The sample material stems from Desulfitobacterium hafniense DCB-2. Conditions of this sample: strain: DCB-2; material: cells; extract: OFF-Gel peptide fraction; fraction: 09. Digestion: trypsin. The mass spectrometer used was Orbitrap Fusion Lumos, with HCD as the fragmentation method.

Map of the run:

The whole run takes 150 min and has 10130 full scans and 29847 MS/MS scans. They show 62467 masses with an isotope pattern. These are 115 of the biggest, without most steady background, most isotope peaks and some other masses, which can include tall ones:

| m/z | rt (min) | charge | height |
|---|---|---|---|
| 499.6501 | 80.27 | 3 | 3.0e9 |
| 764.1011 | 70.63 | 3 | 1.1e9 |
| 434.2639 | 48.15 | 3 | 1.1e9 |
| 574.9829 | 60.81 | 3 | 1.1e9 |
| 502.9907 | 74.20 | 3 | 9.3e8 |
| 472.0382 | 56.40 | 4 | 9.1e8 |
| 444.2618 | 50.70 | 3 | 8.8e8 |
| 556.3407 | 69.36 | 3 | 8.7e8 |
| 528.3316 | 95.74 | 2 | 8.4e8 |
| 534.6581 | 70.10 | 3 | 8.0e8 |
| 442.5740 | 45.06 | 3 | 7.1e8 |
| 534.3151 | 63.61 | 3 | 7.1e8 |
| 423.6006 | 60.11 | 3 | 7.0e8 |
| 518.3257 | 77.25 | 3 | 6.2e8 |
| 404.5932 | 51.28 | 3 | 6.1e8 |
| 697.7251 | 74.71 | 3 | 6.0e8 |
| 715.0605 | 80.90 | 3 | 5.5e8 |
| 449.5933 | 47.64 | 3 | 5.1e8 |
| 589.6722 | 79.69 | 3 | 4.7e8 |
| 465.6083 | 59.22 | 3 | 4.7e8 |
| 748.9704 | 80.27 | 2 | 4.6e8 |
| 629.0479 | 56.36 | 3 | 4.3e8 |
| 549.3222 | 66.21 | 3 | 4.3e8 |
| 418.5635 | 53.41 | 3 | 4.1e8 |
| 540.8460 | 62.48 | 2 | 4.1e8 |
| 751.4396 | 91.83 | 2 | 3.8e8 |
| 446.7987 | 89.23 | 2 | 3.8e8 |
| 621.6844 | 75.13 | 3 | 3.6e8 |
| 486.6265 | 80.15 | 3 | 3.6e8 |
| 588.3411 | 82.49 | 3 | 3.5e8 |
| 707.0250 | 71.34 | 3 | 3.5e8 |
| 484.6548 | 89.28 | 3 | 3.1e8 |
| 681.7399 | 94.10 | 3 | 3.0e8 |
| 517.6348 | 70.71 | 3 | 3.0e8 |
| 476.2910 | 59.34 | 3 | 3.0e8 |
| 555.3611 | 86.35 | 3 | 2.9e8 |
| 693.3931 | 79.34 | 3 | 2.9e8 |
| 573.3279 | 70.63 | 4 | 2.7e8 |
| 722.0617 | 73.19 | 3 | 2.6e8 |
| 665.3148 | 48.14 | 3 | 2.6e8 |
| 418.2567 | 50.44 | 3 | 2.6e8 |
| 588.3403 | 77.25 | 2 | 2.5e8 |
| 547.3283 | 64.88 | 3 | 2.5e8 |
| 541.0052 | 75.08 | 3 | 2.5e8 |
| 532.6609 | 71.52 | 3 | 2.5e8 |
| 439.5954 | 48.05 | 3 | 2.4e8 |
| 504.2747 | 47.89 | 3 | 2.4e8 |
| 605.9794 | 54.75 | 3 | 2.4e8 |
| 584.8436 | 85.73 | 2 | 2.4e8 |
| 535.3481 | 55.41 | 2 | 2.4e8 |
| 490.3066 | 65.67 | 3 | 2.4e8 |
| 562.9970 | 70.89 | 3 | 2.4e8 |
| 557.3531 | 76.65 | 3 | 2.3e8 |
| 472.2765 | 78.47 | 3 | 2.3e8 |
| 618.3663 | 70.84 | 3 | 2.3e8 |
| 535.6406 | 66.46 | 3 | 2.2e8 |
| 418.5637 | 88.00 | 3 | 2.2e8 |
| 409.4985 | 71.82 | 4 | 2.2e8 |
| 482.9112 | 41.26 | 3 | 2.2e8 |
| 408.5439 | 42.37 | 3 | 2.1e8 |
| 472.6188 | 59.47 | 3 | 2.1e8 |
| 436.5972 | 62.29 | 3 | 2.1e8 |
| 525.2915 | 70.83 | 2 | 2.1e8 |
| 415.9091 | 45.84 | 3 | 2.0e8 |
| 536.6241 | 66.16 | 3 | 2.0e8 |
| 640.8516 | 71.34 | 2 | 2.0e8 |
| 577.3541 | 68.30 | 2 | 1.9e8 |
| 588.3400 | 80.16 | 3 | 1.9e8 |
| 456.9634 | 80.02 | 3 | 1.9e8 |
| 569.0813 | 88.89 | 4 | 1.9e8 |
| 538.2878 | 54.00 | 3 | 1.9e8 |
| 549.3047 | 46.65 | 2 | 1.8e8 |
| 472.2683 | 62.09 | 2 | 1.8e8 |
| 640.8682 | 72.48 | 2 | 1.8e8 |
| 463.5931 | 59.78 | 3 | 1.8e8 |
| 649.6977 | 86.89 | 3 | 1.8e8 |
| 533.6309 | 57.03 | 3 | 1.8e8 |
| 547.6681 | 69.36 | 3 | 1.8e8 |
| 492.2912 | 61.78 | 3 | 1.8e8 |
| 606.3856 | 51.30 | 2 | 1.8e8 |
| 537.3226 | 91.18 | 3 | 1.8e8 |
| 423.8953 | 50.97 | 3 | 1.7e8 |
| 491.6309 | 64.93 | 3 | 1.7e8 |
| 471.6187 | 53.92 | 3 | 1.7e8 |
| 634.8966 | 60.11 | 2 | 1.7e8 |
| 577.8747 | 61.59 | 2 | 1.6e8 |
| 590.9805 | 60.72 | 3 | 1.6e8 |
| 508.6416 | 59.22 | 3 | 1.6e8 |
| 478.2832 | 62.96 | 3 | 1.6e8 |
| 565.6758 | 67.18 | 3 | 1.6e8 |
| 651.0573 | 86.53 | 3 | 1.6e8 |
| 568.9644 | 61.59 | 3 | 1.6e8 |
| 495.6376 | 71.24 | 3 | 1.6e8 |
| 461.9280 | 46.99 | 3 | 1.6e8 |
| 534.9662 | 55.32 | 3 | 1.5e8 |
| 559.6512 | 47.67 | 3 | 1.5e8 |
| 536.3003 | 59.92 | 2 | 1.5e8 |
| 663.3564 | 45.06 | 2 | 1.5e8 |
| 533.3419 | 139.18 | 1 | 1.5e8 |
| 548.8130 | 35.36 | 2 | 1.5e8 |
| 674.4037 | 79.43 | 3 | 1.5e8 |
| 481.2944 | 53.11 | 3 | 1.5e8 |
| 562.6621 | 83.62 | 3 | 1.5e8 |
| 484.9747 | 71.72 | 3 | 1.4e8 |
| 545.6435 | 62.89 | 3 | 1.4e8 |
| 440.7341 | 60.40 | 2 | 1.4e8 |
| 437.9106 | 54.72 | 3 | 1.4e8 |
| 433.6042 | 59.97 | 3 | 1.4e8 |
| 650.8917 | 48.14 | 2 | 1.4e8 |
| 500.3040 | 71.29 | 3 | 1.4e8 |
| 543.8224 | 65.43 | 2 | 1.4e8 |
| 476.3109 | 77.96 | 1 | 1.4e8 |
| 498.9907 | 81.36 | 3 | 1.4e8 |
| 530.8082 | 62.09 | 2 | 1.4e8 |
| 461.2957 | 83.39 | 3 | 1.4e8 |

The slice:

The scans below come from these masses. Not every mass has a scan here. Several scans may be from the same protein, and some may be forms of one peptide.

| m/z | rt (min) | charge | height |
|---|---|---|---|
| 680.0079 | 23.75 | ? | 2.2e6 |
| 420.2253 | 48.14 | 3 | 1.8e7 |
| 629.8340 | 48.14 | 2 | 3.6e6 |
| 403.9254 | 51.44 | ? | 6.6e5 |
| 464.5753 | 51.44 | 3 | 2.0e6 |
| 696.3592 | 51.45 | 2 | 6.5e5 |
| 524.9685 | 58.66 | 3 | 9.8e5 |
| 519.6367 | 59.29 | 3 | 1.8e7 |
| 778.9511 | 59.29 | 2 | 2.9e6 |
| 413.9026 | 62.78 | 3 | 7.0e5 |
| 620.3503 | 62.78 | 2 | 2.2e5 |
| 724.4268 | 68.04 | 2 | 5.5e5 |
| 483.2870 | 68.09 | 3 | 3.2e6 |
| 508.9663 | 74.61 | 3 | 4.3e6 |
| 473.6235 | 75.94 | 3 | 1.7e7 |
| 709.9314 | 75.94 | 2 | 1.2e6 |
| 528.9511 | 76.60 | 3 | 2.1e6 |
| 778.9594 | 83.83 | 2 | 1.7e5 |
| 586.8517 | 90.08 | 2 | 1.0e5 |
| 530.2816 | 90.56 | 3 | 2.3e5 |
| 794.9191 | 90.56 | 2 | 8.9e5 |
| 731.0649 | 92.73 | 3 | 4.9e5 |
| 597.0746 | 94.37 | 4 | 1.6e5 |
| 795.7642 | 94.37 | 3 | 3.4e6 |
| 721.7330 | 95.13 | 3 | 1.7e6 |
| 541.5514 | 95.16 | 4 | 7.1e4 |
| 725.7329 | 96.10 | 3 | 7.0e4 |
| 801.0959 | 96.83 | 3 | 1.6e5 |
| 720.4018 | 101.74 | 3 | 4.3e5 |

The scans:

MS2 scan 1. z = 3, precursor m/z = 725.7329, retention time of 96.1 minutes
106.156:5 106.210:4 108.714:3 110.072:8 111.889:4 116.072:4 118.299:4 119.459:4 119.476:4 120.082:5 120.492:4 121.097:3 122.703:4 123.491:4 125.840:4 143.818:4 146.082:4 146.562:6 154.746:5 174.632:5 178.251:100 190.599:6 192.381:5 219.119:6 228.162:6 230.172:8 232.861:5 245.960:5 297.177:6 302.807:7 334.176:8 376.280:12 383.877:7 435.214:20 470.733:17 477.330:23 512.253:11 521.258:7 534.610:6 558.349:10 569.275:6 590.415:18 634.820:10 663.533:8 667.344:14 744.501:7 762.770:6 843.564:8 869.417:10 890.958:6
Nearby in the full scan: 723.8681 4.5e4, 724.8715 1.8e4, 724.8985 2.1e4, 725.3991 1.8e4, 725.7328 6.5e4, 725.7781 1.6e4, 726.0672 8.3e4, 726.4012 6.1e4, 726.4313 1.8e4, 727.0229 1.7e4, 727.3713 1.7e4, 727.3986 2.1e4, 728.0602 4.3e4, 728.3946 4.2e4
Annotation: y1 +K(tmt) = 376.280; y2 +T = 477.330; y3 +L = 590.415; b4 = 667.344; b4^2 = 334.176; b5 +W(ox) = 869.417; b5^2 = 435.214; b6^2 +A = 470.733; b7^2 +T = 521.258; b9^2 +NL = 634.820; y6-64 = 843.564; b7-18^2 = 512.253; b8-18^2 = 569.275; Imm-H = 110.072; tag ion = 230.172
Candidate peptides: {"(tmt)-QHGDW(ox)ATNLAM(ox)VLTK(tmt)": "90%"}

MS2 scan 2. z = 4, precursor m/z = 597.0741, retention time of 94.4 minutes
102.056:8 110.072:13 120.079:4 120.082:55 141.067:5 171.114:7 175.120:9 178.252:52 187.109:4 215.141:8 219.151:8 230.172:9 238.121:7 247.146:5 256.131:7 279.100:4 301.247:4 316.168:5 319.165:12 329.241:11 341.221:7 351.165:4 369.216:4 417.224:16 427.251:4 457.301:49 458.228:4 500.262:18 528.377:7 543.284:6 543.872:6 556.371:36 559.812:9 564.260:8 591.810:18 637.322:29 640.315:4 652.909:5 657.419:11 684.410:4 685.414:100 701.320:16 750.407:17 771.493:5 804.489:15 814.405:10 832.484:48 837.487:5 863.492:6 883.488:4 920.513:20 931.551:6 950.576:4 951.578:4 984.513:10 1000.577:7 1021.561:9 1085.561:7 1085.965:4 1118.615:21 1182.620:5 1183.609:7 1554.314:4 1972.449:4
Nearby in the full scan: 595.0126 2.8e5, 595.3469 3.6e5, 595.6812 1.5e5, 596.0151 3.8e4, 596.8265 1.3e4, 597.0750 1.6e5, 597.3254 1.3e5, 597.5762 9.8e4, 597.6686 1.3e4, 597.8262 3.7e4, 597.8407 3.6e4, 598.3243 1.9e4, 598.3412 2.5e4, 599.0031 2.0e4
Annotation: y1 +R = 175.120; y4 +GNA = 417.224; y5 +M(ox) = 564.260; y6 +H = 701.320; y6^2 = 351.165; y7 +L = 814.405; y9 +GL = 984.513; y10 +T = 1085.561; y10^2 = 543.284; y11 +P = 1182.620; y11^2 = 591.810; b1 +(tmt)-V = 329.241; b2 +Q = 457.301; b3 +V = 556.371; b4 +E = 685.414; b5 +F = 832.484; b6 +V = 931.551; y5-64 = 500.262; y6-64 = 637.322; y6-64^2 = 319.165; y7-64 = 750.407; y8-64 = 863.492; y9-64 = 920.513; y10-64 = 1021.561; y11-64 = 1118.615; y11-64^2 = 559.812; y12-17^2 = 640.315; b7-18 = 1000.577; a1 = 301.247; a3 = 528.377; a4 = 657.419; a5 = 804.489; internal-GL = 171.114; internal-VS = 187.109; internal-FV-28 = 219.151; internal-PTG-18 = 238.121; internal-FV = 247.146; internal-PTG = 256.131; internal-PTGL = 369.216; Imm-E = 102.056; Imm-H = 110.072; Imm-F = 120.082; tag ion = 230.172
Candidate peptides: {"(tmt)-VQVEFVSANPTGLLHM(ox)GNAR": "99%"}

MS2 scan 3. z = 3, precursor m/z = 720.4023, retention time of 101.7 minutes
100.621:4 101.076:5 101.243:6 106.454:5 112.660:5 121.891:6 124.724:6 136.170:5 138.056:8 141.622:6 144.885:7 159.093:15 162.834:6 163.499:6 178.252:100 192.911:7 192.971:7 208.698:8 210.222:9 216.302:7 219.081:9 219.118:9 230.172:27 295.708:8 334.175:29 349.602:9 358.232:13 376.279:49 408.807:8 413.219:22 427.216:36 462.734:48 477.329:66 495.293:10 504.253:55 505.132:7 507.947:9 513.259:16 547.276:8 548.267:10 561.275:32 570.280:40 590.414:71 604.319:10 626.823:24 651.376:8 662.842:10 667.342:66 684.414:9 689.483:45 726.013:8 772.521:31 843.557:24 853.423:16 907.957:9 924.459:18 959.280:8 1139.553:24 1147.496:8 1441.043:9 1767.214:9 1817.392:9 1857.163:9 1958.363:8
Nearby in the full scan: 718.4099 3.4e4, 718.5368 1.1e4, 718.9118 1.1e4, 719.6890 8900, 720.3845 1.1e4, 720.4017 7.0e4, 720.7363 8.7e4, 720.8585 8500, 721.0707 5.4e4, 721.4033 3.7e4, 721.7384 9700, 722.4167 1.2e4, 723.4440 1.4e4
Against scan 1, the neutral mass is about 15.99 Da lighter. Shared peaks include scan 1's b4, b4^2, y1, y2 and y3. Moved by the same mass, divided by the ion's charge: scan 1's b5 to 853.423, b5^2 to 427.216, b6^2 to 462.734, b7^2 to 513.259, b9^2 to 626.823.
Annotation: y1 +K(tmt) = 376.279; y2 +T = 477.329; y3 +L = 590.414; y3^2 = 295.708; y4 +V = 689.483; b1 +(tmt)-Q = 358.232; b2 +H = 495.293; b4 +GD = 667.342; b4^2 = 334.175; b5 +W = 853.423; b5^2 = 427.216; b6 +A = 924.459; b6^2 = 462.734; b7^2 +T = 513.259; b8 +N = 1139.553; b8^2 = 570.280; b9^2 +L = 626.823; y5-64 = 772.521; y6-64 = 843.557; b7-18^2 = 504.253; b8-18^2 = 561.275; internal-AM(ox) = 219.081; Imm-W = 159.093; tag ion = 230.172
Candidate peptides: {"(tmt)-QHGDWATNLAM(ox)VLTK(tmt)": "99%"}

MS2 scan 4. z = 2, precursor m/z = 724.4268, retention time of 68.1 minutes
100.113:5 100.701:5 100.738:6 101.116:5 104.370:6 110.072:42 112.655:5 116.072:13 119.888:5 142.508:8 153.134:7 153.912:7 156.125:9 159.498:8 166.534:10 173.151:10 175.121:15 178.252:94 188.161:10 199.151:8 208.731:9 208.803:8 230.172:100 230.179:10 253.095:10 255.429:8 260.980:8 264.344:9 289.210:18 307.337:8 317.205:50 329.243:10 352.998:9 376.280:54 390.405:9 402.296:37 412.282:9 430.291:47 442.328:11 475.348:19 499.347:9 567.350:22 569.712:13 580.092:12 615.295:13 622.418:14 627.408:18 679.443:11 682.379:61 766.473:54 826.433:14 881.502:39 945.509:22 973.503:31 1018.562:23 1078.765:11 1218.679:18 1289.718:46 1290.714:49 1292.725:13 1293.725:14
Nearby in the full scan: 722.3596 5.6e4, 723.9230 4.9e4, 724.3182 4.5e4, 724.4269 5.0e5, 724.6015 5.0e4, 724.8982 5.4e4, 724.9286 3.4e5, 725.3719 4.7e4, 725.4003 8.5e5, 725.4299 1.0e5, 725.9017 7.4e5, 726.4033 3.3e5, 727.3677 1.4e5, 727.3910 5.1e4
Annotation: y1 +K(tmt) = 376.280; y2 +V = 475.348; y3 +F = 622.418; y4 +G = 679.443; y5 +S = 766.473; y6 +D = 881.502; y7 +H = 1018.562; b1 +(tmt)-S = 317.205; b2 +L = 430.291; b3 +H = 567.350; b4 +D = 682.379; b6 +SG = 826.433; b7 +F = 973.503; b2-18 = 412.282; a1 = 289.210; a2 = 402.296; a7 = 945.509; internal-HD = 253.095; Imm-H = 110.072; tag ion = 230.172
Candidate peptides: {"(tmt)-SLHDSGFVK(tmt)": "99%"}

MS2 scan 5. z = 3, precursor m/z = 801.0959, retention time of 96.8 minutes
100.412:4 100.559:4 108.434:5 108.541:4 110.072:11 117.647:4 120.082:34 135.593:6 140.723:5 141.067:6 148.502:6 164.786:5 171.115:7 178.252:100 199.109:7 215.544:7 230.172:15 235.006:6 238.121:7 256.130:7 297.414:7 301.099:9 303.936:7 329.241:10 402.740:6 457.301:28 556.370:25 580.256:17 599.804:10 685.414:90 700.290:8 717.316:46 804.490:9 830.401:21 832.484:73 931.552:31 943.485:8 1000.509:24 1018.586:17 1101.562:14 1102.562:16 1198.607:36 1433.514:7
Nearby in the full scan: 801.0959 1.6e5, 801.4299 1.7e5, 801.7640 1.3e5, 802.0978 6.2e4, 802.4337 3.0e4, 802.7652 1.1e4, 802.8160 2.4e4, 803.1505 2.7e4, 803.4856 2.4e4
Against scan 2, this peptide measures about 16.00 Da heavier. Shared peaks include that scan's b1, b2, b3, b4, b5 and b6. Shifted by that mass: that scan's y5 to 580.256, y6 to 717.316, y7 to 830.401, y9 to 1000.509, y10 to 1101.562.
Annotation: y5 = 580.256; y6 +H = 717.316; y7 +L = 830.401; y8 +L = 943.485; y9 +G = 1000.509; y10 +T = 1101.562; y11 +P = 1198.607; y11^2 = 599.804; b1 +(tmt)-V = 329.241; b2 +Q = 457.301; b3 +V = 556.370; b4 +E = 685.414; b5 +F = 832.484; b6 +V = 931.552; b7 +S = 1018.586; y6-17 = 700.290; a5 = 804.490; internal-GL = 171.115; internal-PT = 199.109; internal-PTG-18 = 238.121; internal-PTG = 256.130; internal-HM(diox) = 301.099; Imm-H = 110.072; Imm-F = 120.082; tag ion = 230.172; y10 13C = 1102.562
Candidate peptides: {"(tmt)-VQVEFVSANPTGLLHM(diox)GNAR": "80%", "other": "20%"}

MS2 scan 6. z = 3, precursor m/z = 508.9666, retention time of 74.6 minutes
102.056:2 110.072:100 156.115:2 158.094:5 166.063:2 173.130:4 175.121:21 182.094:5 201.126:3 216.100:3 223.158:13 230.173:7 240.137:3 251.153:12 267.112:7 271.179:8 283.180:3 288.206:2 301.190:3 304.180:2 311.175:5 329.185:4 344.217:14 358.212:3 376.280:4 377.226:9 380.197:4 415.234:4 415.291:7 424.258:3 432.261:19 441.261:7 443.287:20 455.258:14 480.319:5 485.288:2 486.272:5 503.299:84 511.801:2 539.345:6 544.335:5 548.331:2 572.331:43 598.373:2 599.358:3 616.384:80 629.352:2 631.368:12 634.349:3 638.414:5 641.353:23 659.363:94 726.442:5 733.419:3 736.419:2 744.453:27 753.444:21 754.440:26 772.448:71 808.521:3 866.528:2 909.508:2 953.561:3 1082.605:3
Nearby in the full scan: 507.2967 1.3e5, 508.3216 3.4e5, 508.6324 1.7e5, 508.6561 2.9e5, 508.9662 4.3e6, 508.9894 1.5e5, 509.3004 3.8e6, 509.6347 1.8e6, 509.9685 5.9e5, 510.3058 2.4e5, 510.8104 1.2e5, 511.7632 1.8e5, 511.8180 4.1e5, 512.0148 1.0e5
Annotation: y1 +R = 175.121; y2 +I = 288.206; y4 +GS = 432.261; y5 +A = 503.299; y6 +L = 616.384; y7 +H = 753.444; y7^2 = 377.226; y8 +L = 866.528; y9 +S = 953.561; y10 +E = 1082.605; b1 +(tmt)-N = 344.217; b2 +V = 443.287; b3 +E = 572.331; b4 +S = 659.363; b5 +L = 772.448; b6 +H = 909.508; b6^2 = 455.258; b7^2 +L = 511.801; y1-17 = 158.094; y2-17 = 271.179; y3-17 = 358.212; y4-17 = 415.234; y5-18 = 485.288; y5-17 = 486.272; y6-18 = 598.373; y6-17 = 599.358; y7-17 = 736.419; b4-18 = 641.353; b5-18 = 754.440; a2 = 415.291; a3 = 544.335; a4 = 631.368; a5 = 744.453; internal-SL-28 = 173.130; internal-SL = 201.126; internal-AGS = 216.100; internal-LH-28 = 223.158; internal-LH = 251.153; internal-LAGS = 329.185; Imm-E = 102.056; Imm-H = 110.072; tag ion = 230.173
Candidate peptides: {"(tmt)-NVESLHLAGSIR": "99%"}

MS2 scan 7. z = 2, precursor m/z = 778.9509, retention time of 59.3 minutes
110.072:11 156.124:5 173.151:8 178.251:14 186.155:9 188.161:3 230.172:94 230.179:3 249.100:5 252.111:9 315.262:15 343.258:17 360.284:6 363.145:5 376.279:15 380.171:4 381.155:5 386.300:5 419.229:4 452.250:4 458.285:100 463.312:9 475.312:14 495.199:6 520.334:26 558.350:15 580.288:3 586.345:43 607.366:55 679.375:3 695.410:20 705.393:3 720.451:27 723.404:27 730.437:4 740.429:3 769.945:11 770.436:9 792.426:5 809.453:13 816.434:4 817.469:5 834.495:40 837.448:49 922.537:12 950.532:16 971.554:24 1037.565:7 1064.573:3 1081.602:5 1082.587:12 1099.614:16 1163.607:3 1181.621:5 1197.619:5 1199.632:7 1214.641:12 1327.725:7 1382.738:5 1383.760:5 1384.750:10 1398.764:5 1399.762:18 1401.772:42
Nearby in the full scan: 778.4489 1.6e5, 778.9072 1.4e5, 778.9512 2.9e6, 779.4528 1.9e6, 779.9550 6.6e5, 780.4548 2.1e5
Annotation: y1 +K(tmt) = 376.279; y2 +S = 463.312; y3 +G = 520.334; y4 +S = 607.366; y5 +I = 720.451; y6 +N = 834.495; y7 +H = 971.554; y8 +Q = 1099.614; y9 +D = 1214.641; b1 +(tmt)-L = 343.258; b2 +D = 458.285; b3 +Q = 586.345; b4 +H = 723.404; b5 +N = 837.448; b5^2 = 419.229; b6 +I = 950.532; b7 +S = 1037.565; b9 +GS = 1181.621; y6-17 = 817.469; y8-18 = 1081.602; y8-17 = 1082.587; y9-17 = 1197.619; b4-18 = 705.393; b9-18 = 1163.607; a1 = 315.262; a3 = 558.350; a4 = 695.410; a5 = 809.453; a6 = 922.537; p-18^2 = 769.945; p-17^2 = 770.436; internal-HN = 252.111; internal-QHN = 380.171; internal-DQH = 381.155; internal-DQHN = 495.199; Imm-H = 110.072; tag ion = 230.172
Candidate peptides: {"(tmt)-LDQHNISGSK(tmt)": "99%"}

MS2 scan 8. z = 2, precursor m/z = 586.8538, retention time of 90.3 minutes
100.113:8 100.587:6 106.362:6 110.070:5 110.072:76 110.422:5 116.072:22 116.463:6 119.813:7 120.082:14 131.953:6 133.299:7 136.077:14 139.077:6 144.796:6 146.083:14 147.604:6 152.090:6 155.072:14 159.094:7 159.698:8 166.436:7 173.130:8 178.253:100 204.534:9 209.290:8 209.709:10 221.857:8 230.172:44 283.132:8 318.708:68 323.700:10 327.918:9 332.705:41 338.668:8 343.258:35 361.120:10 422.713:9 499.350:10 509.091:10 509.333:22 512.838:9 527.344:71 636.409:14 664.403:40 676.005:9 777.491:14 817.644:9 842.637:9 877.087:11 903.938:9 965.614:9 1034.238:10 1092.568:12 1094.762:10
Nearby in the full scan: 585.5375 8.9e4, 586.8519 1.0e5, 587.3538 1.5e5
Annotation: nothing assigned
Candidate peptides: unidentified

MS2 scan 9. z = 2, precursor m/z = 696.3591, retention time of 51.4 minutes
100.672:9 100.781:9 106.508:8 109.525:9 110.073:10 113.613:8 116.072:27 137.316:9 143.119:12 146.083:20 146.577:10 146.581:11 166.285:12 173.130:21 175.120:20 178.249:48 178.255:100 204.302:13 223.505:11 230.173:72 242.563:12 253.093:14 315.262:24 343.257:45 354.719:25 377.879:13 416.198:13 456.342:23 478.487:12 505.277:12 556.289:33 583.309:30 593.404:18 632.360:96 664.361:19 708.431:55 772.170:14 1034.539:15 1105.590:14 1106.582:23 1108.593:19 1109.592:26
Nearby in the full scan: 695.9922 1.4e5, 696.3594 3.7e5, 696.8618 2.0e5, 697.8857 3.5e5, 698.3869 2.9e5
Annotation: y1 +R = 175.120; b1 +(tmt)-L = 343.257; b2 +L = 456.342; b3 +H = 593.404; b4 +D = 708.431; b4^2 = 354.719; a1 = 315.262; p-64^2 = 664.361; Imm-H = 110.073; tag ion = 230.173
Candidate peptides: {"(tmt)-LLHDM(ox)QM(ox)SR": "98%"}

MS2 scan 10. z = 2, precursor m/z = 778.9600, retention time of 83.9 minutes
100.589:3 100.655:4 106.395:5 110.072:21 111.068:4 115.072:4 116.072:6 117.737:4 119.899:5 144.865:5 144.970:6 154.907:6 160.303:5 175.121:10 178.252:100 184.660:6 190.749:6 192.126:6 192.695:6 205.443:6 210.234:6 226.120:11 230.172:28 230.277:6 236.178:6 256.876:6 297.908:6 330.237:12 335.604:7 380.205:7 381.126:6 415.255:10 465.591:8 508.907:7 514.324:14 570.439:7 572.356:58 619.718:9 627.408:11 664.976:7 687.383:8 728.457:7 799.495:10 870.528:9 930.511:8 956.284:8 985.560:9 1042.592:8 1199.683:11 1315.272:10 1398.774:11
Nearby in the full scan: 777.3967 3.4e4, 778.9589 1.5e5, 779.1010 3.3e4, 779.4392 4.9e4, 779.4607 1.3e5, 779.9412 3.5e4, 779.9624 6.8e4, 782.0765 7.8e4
Annotation: y1 +R = 175.121; y5 = 572.356; y6 +N(deam) = 687.383; y9 +TAA = 930.511; y12 +GVI = 1199.683; b2 +(tmt)-QG = 415.255; b3 +V = 514.324; b4 +I = 627.408; b5 +T = 728.457; b6 +A = 799.495; b7 +A = 870.528; b8 +N(deam) = 985.560; b9 +G = 1042.592; a1 = 330.237; tag ion = 230.172
Candidate peptides: {"(tmt)-QGVITAAN(deam)GLNLR": "99%"}

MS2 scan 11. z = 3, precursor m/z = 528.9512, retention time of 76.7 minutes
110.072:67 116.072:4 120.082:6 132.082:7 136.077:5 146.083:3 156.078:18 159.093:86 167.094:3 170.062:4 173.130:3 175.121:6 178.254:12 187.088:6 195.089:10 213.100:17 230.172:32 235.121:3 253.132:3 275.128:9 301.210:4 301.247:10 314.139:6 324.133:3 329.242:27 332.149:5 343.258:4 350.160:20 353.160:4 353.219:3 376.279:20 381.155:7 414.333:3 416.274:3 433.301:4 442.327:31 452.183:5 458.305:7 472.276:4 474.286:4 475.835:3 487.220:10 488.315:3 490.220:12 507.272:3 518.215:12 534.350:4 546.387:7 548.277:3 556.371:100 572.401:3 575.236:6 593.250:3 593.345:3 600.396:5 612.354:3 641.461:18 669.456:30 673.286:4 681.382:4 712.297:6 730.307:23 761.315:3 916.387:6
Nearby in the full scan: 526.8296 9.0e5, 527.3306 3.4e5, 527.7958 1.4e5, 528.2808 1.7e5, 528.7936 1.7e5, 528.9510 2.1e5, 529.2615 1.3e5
Annotation: y1 +H = 156.078; y2 +G = 213.100; y3 +H = 350.160; y4 +H = 487.220; y6 +AD = 673.286; y7 +G = 730.307; y8 +W = 916.387; b1 +(tmt)-V = 329.242; b2 +I = 442.327; b3 +N = 556.371; b4 +I = 669.456; y2-18 = 195.089; y3-18 = 332.149; y7-18 = 712.297; a1 = 301.247; a2 = 414.333; a4 = 641.461; internal-HH = 275.128; internal-ADH = 324.133; internal-GADH = 381.155; Imm-H = 110.072; Imm-W = 159.093; tag ion = 230.172
Candidate peptides: {"(tmt)-VINIWGADHHGH": "99%"}

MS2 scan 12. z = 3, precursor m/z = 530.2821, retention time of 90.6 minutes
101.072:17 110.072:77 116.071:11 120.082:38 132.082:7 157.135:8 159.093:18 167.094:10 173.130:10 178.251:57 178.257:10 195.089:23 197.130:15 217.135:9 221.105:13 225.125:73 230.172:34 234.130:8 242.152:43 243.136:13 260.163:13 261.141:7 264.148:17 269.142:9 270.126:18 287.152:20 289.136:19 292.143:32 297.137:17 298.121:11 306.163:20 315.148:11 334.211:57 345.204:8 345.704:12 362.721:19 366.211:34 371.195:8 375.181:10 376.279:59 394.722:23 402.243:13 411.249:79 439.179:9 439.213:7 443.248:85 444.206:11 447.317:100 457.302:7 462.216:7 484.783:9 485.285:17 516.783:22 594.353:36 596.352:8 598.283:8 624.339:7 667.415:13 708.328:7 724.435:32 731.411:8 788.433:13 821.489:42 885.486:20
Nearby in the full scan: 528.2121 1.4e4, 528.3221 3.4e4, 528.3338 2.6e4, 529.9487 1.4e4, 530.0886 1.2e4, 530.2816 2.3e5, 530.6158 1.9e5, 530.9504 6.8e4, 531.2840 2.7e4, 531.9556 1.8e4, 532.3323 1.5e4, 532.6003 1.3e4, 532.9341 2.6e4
Annotation: y1 +K(tmt) = 376.279; y2 +A = 447.317; y3 +M(ox) = 594.353; y4 +H = 731.411; y4^2 = 366.211; y5 +G = 788.433; y5^2 = 394.722; y6 +P = 885.486; y6^2 = 443.248; y7^2 +F = 516.783; b2 +(ac)-SI = 243.136; b3 +Q = 371.195; y4-64 = 667.415; y4-64^2 = 334.211; y5-64 = 724.435; y5-64^2 = 362.721; y6-64 = 821.489; y6-64^2 = 411.249; y7-64^2 = 484.783; b2-18 = 225.125; internal-GH-28 = 167.094; internal-GH = 195.089; internal-IQ = 242.152; internal-QW-28 = 287.152; internal-PGH = 292.143; internal-QW = 315.148; internal-PGHM(ox) = 439.179; internal-FPGH = 439.213; internal-QWF = 462.216; Imm-Q = 101.072; Imm-H = 110.072; Imm-F = 120.082; Imm-W = 159.093; tag ion = 230.172
Candidate peptides: {"(ac)-SIQWFPGHM(ox)AK(tmt)": "99%"}

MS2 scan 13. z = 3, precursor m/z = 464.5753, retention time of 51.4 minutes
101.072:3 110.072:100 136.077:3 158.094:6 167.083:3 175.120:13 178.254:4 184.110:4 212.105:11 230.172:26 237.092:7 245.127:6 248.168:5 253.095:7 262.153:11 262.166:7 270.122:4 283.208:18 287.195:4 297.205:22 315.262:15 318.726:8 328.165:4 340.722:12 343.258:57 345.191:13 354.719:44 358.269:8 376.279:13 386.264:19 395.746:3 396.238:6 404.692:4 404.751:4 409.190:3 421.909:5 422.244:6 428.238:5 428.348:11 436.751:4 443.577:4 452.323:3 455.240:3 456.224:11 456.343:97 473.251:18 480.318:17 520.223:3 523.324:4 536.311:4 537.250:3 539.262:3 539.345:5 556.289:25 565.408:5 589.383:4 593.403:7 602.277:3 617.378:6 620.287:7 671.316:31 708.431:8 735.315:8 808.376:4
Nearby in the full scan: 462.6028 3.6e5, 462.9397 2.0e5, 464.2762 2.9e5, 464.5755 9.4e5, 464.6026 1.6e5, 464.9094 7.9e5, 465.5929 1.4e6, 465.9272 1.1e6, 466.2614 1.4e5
The same neutral mass as scan 9, in a different charge state and at about the same time. Shared peaks include scan 9's b1, b2, b3, b4, b4^2 and y1.
Annotation: y1 +R = 175.120; y2 +S = 262.153; y3 +M(ox) = 409.190; y4 +Q = 537.250; b1 +(tmt)-L = 343.258; b2 +L = 456.343; b3 +H = 593.403; b3^2 = 297.205; b4 +D = 708.431; b4^2 = 354.719; b5^2 +M(ox) = 428.238; y1-17 = 158.094; y2-17 = 245.127; y3-64 = 345.191; y4-64 = 473.251; y4-17 = 520.223; y5-64 = 620.287; y6-64 = 735.315; a1 = 315.262; a2 = 428.348; a3 = 565.408; internal-HD = 253.095; Imm-Q = 101.072; Imm-H = 110.072; tag ion = 230.172
Candidate peptides: {"(tmt)-LLHDM(ox)QM(ox)SR": "99%"}

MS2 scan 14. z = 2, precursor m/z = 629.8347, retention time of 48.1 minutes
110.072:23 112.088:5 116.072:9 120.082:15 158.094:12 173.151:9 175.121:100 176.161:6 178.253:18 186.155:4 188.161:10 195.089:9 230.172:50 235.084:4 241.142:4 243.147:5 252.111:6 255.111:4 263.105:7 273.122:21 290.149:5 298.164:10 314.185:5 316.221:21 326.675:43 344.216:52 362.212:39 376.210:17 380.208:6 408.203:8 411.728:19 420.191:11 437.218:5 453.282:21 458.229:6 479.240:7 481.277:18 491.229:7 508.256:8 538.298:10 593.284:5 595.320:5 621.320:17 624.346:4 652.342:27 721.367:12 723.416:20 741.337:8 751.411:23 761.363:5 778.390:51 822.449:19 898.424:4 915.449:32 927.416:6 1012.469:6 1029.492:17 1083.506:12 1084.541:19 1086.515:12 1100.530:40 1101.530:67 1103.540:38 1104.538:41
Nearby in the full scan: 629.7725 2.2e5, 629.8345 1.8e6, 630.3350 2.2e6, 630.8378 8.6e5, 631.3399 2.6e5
Annotation: y1 +R = 175.121; y2 +D = 290.149; y3 +F = 437.218; y4 +A = 508.256; y7 +GGV = 721.367; y8 +G = 778.390; y9 +H = 915.449; y9^2 = 458.229; b1 +(tmt)-N = 344.216; b2 +H = 481.277; b3 +G = 538.298; b4 +G = 595.320; b5 +G = 652.342; b5^2 = 326.675; b6 +V = 751.411; b6^2 = 376.210; b7 +A = 822.449; b7^2 = 411.728; b9 +FD = 1084.541; y1-17 = 158.094; y2-17 = 273.122; y3-17 = 420.191; y4-17 = 491.229; y8-17 = 761.363; y9-17 = 898.424; a1 = 316.221; a2 = 453.282; a5 = 624.346; a6 = 723.416; p-17^2 = 621.320; internal-HG = 195.089; internal-HGG = 252.111; internal-FD = 263.105; Imm-H = 110.072; Imm-R-17 = 112.088; Imm-F = 120.082; tag ion = 230.172
Candidate peptides: {"(tmt)-NHGGGVAFDR": "99%"}

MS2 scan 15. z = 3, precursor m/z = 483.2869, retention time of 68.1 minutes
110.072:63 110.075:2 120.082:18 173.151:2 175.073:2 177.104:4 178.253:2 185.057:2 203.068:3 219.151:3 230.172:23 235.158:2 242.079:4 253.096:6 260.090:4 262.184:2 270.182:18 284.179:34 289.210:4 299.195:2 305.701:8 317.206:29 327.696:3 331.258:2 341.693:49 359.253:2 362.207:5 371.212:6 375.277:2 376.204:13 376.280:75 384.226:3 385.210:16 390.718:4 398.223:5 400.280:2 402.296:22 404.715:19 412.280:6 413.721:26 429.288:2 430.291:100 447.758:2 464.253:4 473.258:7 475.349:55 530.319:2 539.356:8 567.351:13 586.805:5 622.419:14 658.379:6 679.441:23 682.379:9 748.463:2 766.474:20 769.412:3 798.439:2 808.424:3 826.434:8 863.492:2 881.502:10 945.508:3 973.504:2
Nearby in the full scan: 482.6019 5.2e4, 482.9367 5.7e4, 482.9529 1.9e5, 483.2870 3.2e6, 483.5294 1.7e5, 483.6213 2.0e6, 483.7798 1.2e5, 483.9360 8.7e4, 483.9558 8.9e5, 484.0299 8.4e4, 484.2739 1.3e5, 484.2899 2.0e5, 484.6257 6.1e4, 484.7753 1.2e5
Same neutral mass as scan 4, at another charge and at about the same time. The peaks in common include scan 4's b6, b7, y1, y2, y3, y4, y5 and y6.
Annotation: y1 +K(tmt) = 376.280; y2 +V = 475.349; y3 +F = 622.419; y4 +G = 679.441; y5 +S = 766.474; y6 +D = 881.502; b1 +(tmt)-S = 317.206; b2 +L = 430.291; b3 +H = 567.351; b3^2 = 284.179; b4 +D = 682.379; b4^2 = 341.693; b5 +S = 769.412; b5^2 = 385.210; b6 +G = 826.434; b6^2 = 413.721; b7 +F = 973.504; y1-17 = 359.253; y5-18 = 748.463; y6-18 = 863.492; b2-18 = 412.280; b5-18^2 = 376.204; b6-18 = 808.424; b6-18^2 = 404.715; a1 = 289.210; a2 = 402.296; a3 = 539.356; a6 = 798.439; a7 = 945.508; internal-DS-28 = 175.073; internal-DS-18 = 185.057; internal-DS = 203.068; internal-DSG-18 = 242.079; internal-HD = 253.096; internal-DSG = 260.090; Imm-H = 110.072; Imm-F = 120.082; tag ion = 230.172
Candidate peptides: {"(tmt)-SLHDSGFVK(tmt)": "99%"}

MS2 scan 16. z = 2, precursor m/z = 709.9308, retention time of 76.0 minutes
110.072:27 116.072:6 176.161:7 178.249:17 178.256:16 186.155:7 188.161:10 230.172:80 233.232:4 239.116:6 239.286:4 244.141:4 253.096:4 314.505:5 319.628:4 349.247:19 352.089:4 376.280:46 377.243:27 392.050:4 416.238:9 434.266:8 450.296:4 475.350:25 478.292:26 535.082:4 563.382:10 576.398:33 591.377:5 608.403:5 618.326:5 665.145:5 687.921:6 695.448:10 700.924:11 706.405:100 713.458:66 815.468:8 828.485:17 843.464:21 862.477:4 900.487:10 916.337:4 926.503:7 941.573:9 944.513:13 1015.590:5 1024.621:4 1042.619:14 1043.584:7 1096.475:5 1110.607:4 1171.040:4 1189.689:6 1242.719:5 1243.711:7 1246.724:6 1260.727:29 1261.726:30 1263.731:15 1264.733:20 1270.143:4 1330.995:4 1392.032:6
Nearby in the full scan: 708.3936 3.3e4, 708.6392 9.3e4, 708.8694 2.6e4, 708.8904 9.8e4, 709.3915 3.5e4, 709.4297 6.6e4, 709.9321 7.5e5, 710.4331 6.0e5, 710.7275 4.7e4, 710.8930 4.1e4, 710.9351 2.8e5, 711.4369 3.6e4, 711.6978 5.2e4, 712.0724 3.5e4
Annotation: y1 +K(tmt) = 376.280; y2 +V = 475.350; y3 +T = 576.398; y4 +H = 713.458; y5 +D = 828.485; y6 +L = 941.573; y7 +T = 1042.619; b1 +(tmt)-F = 377.243; b2 +T = 478.292; b3 +L = 591.377; b4 +D = 706.405; b5 +H = 843.464; b6 +T = 944.513; b7 +V = 1043.584; y4-18 = 695.448; b6-18 = 926.503; a1 = 349.247; a2 = 450.296; a3 = 563.382; a5 = 815.468; a7 = 1015.590; p-18^2 = 700.924; internal-HT = 239.116; internal-DH = 253.096; Imm-H = 110.072; tag ion = 230.172
Candidate peptides: {"(tmt)-FTLDHTVK(tmt)": "99%"}

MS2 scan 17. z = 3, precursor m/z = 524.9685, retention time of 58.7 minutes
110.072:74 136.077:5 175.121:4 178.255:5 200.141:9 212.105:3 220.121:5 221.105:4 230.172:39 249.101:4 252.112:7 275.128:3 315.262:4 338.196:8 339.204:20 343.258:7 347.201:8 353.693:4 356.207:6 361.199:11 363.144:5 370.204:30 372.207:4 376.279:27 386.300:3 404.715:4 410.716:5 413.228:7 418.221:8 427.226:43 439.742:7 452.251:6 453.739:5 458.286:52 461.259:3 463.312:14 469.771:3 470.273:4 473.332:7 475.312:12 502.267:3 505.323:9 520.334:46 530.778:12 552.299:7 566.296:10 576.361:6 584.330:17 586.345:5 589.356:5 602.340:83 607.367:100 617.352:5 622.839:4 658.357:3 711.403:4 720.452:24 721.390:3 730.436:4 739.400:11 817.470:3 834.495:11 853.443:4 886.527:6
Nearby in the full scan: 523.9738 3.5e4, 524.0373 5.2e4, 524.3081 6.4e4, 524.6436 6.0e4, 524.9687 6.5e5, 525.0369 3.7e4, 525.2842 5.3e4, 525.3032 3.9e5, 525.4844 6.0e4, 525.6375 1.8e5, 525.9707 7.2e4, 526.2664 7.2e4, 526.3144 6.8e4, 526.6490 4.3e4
Compared with scan 7, the neutral mass is about 16.00 Da heavier. The peaks in common include that scan's b2, b3, y1, y2, y3, y4, y5 and y6. Moved by the same mass, divided by the ion's charge: scan 7's b4 to 739.400, b5 to 853.443, b5^2 to 427.226.
Annotation: y1 +K(tmt) = 376.279; y2 +S = 463.312; y3 +G = 520.334; y4 +S = 607.367; y5 +I = 720.452; y6 +N = 834.495; b1 +(tmt)-L = 343.258; b2 +D = 458.286; b3 +Q = 586.345; b4 +H(ox) = 739.400; b4^2 = 370.204; b5 +N = 853.443; b5^2 = 427.226; y4-18 = 589.356; y6-17 = 817.470; b4-18 = 721.390; b4-18^2 = 361.199; b5-18^2 = 418.221; a1 = 315.262; a4 = 711.403; Imm-H = 110.072; tag ion = 230.172
Candidate peptides: {"(tmt)-LDQH(ox)NISGSK(tmt)": "50%", "other": "50%"}

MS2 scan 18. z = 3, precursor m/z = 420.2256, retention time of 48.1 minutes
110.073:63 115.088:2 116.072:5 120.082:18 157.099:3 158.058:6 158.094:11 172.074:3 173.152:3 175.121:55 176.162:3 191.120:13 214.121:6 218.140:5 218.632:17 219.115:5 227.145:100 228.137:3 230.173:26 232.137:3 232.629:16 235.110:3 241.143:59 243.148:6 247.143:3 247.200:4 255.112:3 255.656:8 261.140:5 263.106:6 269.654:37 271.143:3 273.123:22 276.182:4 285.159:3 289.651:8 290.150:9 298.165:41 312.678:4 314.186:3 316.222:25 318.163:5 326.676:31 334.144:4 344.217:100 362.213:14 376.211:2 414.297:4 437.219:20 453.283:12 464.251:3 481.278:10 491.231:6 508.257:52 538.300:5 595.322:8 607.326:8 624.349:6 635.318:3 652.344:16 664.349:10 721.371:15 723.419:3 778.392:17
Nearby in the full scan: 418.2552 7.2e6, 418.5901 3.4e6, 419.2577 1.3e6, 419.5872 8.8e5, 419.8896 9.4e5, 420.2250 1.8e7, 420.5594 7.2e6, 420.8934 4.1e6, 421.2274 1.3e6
The same neutral mass as scan 14, in a different charge state and at about the same time. The peaks in common include that scan's b5^2, b6^2, y1, y2, y3, y4, y7 and y8.
Annotation: y1 +R = 175.121; y2 +D = 290.150; y3 +F = 437.219; y3^2 = 219.115; y4 +A = 508.257; y5 +V = 607.326; y6 +G = 664.349; y7 +G = 721.371; y8 +G = 778.392; b1 +(tmt)-N = 344.217; b2 +H = 481.278; b2^2 = 241.143; b3 +G = 538.300; b3^2 = 269.654; b4 +G = 595.322; b4^2 = 298.165; b5 +G = 652.344; b5^2 = 326.676; b6^2 +V = 376.211; y1-17 = 158.094; y2-17 = 273.123; y4-17 = 491.231; b2-17 = 464.251; b2-18^2 = 232.137; b2-17^2 = 232.629; b3-17^2 = 261.140; b4-17^2 = 289.651; b5-17 = 635.318; b5-17^2 = 318.163; a1 = 316.222; a2 = 453.283; a5 = 624.349; internal-GV = 157.099; internal-GGG = 172.074; internal-GGV = 214.121; internal-GVA = 228.137; internal-FD-28 = 235.110; internal-FD = 263.106; internal-GGGV = 271.143; internal-GGVA = 285.159; internal-AFD = 334.144; Imm-H = 110.073; Imm-F = 120.082; tag ion = 230.173
Candidate peptides: {"(tmt)-NHGGGVAFDR": "99%"}

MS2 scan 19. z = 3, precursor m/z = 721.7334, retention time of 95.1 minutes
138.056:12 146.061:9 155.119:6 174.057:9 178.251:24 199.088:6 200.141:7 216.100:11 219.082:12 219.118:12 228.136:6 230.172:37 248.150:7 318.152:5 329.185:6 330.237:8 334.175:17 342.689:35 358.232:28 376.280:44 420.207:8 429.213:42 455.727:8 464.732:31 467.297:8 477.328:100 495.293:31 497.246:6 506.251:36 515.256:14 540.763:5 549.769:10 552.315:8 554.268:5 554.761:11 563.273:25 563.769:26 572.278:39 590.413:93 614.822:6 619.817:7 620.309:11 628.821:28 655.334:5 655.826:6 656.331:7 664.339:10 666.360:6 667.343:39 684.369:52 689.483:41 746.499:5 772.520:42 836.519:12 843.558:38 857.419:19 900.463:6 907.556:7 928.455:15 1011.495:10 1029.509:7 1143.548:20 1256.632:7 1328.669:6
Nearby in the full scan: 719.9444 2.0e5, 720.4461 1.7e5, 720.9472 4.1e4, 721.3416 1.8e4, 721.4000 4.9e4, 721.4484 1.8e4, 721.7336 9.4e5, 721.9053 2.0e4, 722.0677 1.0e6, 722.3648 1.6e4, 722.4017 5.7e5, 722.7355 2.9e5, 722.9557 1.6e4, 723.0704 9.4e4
Compared with scan 3, this peptide measures about 3.99 Da heavier. Recurring here: scan 3's b1, b2, b4, b4^2, y1, y2, y3 and y4. Moved by the same mass, divided by the ion's charge: that scan's b5 to 857.419, b5^2 to 429.213, b6 to 928.455, b6^2 to 464.732, b7^2 to 515.256.
Annotation: y1 +K(tmt) = 376.280; y2 +T = 477.328; y3 +L = 590.413; y4 +V = 689.483; y5 +M(ox) = 836.519; y6 +A = 907.556; b1 +(tmt)-Q = 358.232; b2 +H = 495.293; b2^2 = 248.150; b3 +G = 552.315; b4 +D = 667.343; b4^2 = 334.175; b5 +W(kyn) = 857.419; b5^2 = 429.213; b6 +A = 928.455; b6^2 = 464.732; b7 +T = 1029.509; b7^2 = 515.256; b8 +N = 1143.548; b8^2 = 572.278; b9 +L = 1256.632; b9^2 = 628.821; b10^2 +A = 664.339; y5-64 = 772.520; y6-64 = 843.558; b5-18^2 = 420.207; b6-18^2 = 455.727; b7-18 = 1011.495; b7-18^2 = 506.251; b8-18^2 = 563.273; b8-17^2 = 563.769; b9-18^2 = 619.817; b9-17^2 = 620.309; b10-18^2 = 655.334; b10-17^2 = 655.826; a1 = 330.237; a2 = 467.297; a6 = 900.463; internal-NL-28 = 200.141; internal-TN = 216.100; internal-AM(ox) = 219.082; internal-NL = 228.136; internal-AM(ox)V = 318.152; internal-TNL = 329.185; tag ion = 230.172; b10-17^2 13C = 656.331
Candidate peptides: {"(tmt)-QHGDW(kyn)ATNLAM(ox)VLTK(tmt)": "90%"}

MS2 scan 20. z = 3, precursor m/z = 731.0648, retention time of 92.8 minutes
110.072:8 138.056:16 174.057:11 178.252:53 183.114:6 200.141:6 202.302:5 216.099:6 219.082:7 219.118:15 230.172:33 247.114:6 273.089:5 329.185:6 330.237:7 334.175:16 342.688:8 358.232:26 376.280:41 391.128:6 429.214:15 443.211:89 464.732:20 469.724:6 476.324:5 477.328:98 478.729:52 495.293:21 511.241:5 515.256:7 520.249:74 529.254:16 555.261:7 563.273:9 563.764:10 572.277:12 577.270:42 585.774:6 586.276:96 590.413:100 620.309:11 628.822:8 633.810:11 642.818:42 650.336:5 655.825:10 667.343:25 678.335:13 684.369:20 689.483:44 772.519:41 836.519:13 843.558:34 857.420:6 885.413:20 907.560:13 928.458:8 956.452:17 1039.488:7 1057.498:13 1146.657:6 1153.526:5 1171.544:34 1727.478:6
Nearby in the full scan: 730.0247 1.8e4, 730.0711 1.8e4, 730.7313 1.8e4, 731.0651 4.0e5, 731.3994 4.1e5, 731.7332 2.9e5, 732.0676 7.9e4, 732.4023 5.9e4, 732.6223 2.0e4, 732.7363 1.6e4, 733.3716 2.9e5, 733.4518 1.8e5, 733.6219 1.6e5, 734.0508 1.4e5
Relative to scan 1, the neutral mass is about 16.00 Da heavier. Recurring here: that scan's b4, b4^2, y1, y2 and y3. Moved by the same mass, divided by the ion's charge: scan 1's b5 to 885.413, b5^2 to 443.211, b6^2 to 478.729, b7^2 to 529.254, b9^2 to 642.818.
Annotation: y1 +K(tmt) = 376.280; y2 +T = 477.328; y3 +L = 590.413; y4 +V = 689.483; y5 +M(ox) = 836.519; y6 +A = 907.560; b1 +(tmt)-Q = 358.232; b2 +H = 495.293; b4 +GD = 667.343; b4^2 = 334.175; b5 +W(diox) = 885.413; b5^2 = 443.211; b6 +A = 956.452; b6^2 = 478.729; b7 +T = 1057.498; b7^2 = 529.254; b8 +N = 1171.544; b8^2 = 586.276; b9^2 +L = 642.818; b10^2 +A = 678.335; y5-64 = 772.519; y6-64 = 843.558; b6-18^2 = 469.724; b7-18 = 1039.488; b7-18^2 = 520.249; b8-18 = 1153.526; b8-18^2 = 577.270; b9-18^2 = 633.810; a1 = 330.237; a5 = 857.420; a6 = 928.458; internal-TN = 216.099; internal-AM(ox) = 219.082; internal-M(ox)V-28 = 219.118; internal-M(ox)V = 247.114; internal-TNL = 329.185; internal-GDW(diox) = 391.128; Imm-H = 110.072; tag ion = 230.172
Candidate peptides: {"(tmt)-QHGDW(diox)ATNLAM(ox)VLTK(tmt)": "90%"}

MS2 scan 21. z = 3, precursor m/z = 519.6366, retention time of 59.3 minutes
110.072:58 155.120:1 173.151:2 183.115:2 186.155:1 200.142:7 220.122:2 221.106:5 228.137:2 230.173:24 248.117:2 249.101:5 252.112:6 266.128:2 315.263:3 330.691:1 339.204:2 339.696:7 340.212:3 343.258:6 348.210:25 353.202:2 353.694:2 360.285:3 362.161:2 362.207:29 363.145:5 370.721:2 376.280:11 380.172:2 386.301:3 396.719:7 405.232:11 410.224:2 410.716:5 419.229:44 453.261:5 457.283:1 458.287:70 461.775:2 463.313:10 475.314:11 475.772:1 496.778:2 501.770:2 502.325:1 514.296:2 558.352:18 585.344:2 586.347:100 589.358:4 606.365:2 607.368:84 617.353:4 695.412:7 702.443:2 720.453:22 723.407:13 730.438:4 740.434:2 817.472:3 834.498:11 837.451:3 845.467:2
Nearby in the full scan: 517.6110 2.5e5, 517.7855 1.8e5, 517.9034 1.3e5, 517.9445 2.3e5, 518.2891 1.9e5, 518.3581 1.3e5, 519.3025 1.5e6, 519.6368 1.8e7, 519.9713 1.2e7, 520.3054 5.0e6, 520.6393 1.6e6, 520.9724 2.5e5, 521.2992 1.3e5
The same neutral mass as scan 7, in a different charge state and at about the same time. The peaks in common include scan 7's b4, b5, b5^2, y1, y2, y4, y5 and y6.
Annotation: y1 +K(tmt) = 376.280; y2 +S = 463.313; y4 +SG = 607.368; y5 +I = 720.453; y6 +N = 834.498; b1 +(tmt)-L = 343.258; b2 +D = 458.287; b3 +Q = 586.347; b4 +H = 723.407; b4^2 = 362.207; b5 +N = 837.451; b5^2 = 419.229; b6^2 +I = 475.772; y3-18 = 502.325; y4-18 = 589.358; y5-18 = 702.443; y6-17 = 817.472; b4-18^2 = 353.202; b4-17^2 = 353.694; b5-18^2 = 410.224; b5-17^2 = 410.716; a1 = 315.263; a3 = 558.352; a4 = 695.412; internal-NI-28 = 200.142; internal-NI = 228.137; internal-HN = 252.112; internal-QH = 266.128; internal-QHN = 380.172; Imm-H = 110.072; tag ion = 230.173
Candidate peptides: {"(tmt)-LDQHNISGSK(tmt)": "99%"}

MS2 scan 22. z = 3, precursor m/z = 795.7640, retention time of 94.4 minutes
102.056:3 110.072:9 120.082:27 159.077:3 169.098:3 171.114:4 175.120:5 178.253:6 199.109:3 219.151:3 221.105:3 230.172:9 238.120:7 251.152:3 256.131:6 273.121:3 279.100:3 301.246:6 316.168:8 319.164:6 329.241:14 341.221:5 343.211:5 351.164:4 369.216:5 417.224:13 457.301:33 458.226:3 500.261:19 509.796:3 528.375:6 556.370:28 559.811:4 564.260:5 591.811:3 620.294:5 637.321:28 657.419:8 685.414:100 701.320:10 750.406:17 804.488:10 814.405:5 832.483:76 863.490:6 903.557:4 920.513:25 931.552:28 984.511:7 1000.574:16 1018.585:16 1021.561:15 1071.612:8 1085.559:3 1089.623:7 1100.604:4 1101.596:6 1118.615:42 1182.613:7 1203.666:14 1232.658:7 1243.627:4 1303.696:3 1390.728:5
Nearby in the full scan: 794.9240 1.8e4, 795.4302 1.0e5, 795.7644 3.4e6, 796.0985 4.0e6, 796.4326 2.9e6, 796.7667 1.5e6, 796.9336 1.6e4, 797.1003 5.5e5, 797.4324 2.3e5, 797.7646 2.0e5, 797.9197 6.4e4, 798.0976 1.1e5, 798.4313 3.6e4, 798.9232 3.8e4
The same neutral mass as scan 2, at another charge and at about the same time. The peaks in common include scan 2's y5, y6, y6^2, y7, y9, y10, y11 and y11^2.
Annotation: y1 +R = 175.120; y4 +GNA = 417.224; y5 +M(ox) = 564.260; y6 +H = 701.320; y6^2 = 351.164; y7 +L = 814.405; y9 +GL = 984.511; y10 +T = 1085.559; y11 +P = 1182.613; y11^2 = 591.811; b1 +(tmt)-V = 329.241; b2 +Q = 457.301; b3 +V = 556.370; b4 +E = 685.414; b5 +F = 832.483; b6 +V = 931.552; b7 +S = 1018.585; b8 +A = 1089.623; b9 +N = 1203.666; y5-64 = 500.261; y6-64 = 637.321; y6-64^2 = 319.164; y7-64 = 750.406; y8-64 = 863.490; y9-64 = 920.513; y10-64 = 1021.561; y11-64 = 1118.615; y11-64^2 = 559.811; y12-64 = 1232.658; y13-64 = 1303.696; y14-64 = 1390.728; b7-18 = 1000.574; b8-18 = 1071.612; a1 = 301.246; a3 = 528.375; a4 = 657.419; a5 = 804.488; a6 = 903.557; internal-SA = 159.077; internal-GL = 171.114; internal-PT = 199.109; internal-PTG-18 = 238.120; internal-LH = 251.152; internal-PTG = 256.131; internal-SAN = 273.121; internal-PTGL = 369.216; Imm-E = 102.056; Imm-H = 110.072; Imm-F = 120.082; tag ion = 230.172
Candidate peptides: {"(tmt)-VQVEFVSANPTGLLHM(ox)GNAR": "99%"}

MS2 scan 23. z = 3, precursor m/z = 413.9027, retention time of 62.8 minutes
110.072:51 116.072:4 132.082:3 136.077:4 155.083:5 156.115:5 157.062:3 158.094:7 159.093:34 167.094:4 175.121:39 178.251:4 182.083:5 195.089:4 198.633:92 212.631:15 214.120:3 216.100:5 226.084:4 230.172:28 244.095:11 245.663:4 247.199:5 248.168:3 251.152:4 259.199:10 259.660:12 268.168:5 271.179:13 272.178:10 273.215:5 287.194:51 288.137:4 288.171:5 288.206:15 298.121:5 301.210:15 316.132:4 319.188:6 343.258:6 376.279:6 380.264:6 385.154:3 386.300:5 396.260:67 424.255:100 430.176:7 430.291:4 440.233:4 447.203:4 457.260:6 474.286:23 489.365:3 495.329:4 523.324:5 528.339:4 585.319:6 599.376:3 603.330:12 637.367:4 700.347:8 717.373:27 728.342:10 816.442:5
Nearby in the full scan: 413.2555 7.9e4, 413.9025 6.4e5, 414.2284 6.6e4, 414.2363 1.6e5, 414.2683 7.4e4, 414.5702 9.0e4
Annotation: y1 +R = 175.121; y2 +I = 288.206; y3 +W = 474.286; y4 +E = 603.330; y5 +N = 717.373; y6 +V = 816.442; b1 +(tmt)-G = 287.194; b2 +H = 424.255; b2^2 = 212.631; b3 +V = 523.324; b4 +N = 637.367; b4^2 = 319.188; y1-17 = 158.094; y2-17 = 271.179; y3-17 = 457.260; y4-18 = 585.319; y5-17 = 700.347; a1 = 259.199; a2 = 396.260; a3 = 495.329; internal-VN = 214.120; internal-NE-28 = 216.100; internal-NE-18 = 226.084; internal-NE = 244.095; internal-EW-28 = 288.137; internal-EW-18 = 298.121; internal-EW = 316.132; internal-NEW = 430.176; Imm-H = 110.072; Imm-W = 159.093; tag ion = 230.172
Candidate peptides: {"(tmt)-GHVNEWIR": "99%"}

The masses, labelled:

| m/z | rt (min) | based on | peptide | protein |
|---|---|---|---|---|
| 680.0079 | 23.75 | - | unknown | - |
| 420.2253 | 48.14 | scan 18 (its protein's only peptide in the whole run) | (tmt)-NHGGGVAFDR | Fumarate reductase/succinate dehydrogenase flavoprotein domain protein (B8FZT9) (rests on one peptide) |
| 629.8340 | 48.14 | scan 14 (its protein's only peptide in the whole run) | (tmt)-NHGGGVAFDR | Fumarate reductase/succinate dehydrogenase flavoprotein domain protein (B8FZT9) (rests on one peptide) |
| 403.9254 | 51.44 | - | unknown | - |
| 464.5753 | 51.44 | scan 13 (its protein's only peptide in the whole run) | (tmt)-LLHDM(ox)QM(ox)SR | HTH cro/C1-type domain-containing protein (B8G0K6) (rests on one peptide) |
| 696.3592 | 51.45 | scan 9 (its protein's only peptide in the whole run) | (tmt)-LLHDM(ox)QM(ox)SR | HTH cro/C1-type domain-containing protein (B8G0K6) (rests on one peptide) |
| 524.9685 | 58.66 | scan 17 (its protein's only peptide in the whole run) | (tmt)-LDQH(ox)NISGSK(tmt) (uncertain) | Uncharacterized protein (B8FX39), if the peptide is right (rests on one peptide) |
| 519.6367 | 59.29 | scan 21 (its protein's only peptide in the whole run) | (tmt)-LDQHNISGSK(tmt) | Uncharacterized protein (B8FX39) (rests on one peptide) |
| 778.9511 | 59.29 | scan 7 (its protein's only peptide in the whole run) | (tmt)-LDQHNISGSK(tmt) | Uncharacterized protein (B8FX39) (rests on one peptide) |
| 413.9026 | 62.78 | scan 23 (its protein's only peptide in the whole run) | (tmt)-GHVNEWIR | Lytic transglycosylase catalytic (B8FU87) (rests on one peptide) |
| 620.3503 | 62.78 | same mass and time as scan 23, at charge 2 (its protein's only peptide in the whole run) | (tmt)-GHVNEWIR | Lytic transglycosylase catalytic (B8FU87) (rests on one peptide) |
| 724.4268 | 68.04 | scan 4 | (tmt)-SLHDSGFVK(tmt) | argS |
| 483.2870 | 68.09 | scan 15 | (tmt)-SLHDSGFVK(tmt) | argS |
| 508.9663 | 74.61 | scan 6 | (tmt)-NVESLHLAGSIR | N-acetylmuramoyl-L-alanine amidase (B8FW88) |
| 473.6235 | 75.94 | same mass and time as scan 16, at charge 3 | (tmt)-FTLDHTVK(tmt) | Ribosome biogenesis GTPase A (B8FRK9) |
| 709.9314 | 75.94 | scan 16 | (tmt)-FTLDHTVK(tmt) | Ribosome biogenesis GTPase A (B8FRK9) |
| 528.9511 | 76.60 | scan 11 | (tmt)-VINIWGADHHGH | argS |
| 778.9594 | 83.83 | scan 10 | (tmt)-QGVITAAN(deam)GLNLR | N-acetylmuramoyl-L-alanine amidase (B8FW88) |
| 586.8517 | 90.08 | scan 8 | unknown | - |
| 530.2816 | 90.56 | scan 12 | (ac)-SIQWFPGHM(ox)AK(tmt) | Ribosome biogenesis GTPase A (B8FRK9) |
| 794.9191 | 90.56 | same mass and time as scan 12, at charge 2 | (ac)-SIQWFPGHM(ox)AK(tmt) | Ribosome biogenesis GTPase A (B8FRK9) |
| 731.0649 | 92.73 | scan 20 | (tmt)-QHGDW(diox)ATNLAM(ox)VLTK(tmt) | argS |
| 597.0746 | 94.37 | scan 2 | (tmt)-VQVEFVSANPTGLLHM(ox)GNAR | argS |
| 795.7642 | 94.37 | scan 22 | (tmt)-VQVEFVSANPTGLLHM(ox)GNAR | argS |
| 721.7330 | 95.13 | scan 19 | (tmt)-QHGDW(kyn)ATNLAM(ox)VLTK(tmt) | argS |
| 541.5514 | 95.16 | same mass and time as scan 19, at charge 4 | (tmt)-QHGDW(kyn)ATNLAM(ox)VLTK(tmt) | argS |
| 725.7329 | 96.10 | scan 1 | (tmt)-QHGDW(ox)ATNLAM(ox)VLTK(tmt) | argS |
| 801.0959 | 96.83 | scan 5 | (tmt)-VQVEFVSANPTGLLHM(diox)GNAR (uncertain) | argS, if the peptide is right |
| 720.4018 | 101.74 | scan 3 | (tmt)-QHGDWATNLAM(ox)VLTK(tmt) | argS |

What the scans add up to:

- Scans 1, 2, 3, 4, 11, 15, 19, 20 and 22: 4 peptides of Arginine--tRNA ligase (argS, B8FZ89). These scans cover residues 45-59, 128-147, 268-276 and 338-349 of its 561 residues. Scan 5 may belong here too.
- Scans 6 and 10: 2 peptides of N-acetylmuramoyl-L-alanine amidase (Dhaf_2674, B8FW88). These scans cover residues 402-414 and 775-786 of its 860 residues.
- Scans 12 and 16: 2 peptides of Ribosome biogenesis GTPase A (Dhaf_3753, B8FRK9). These scans cover residues 2-12 and 269-276 of its 276 residues.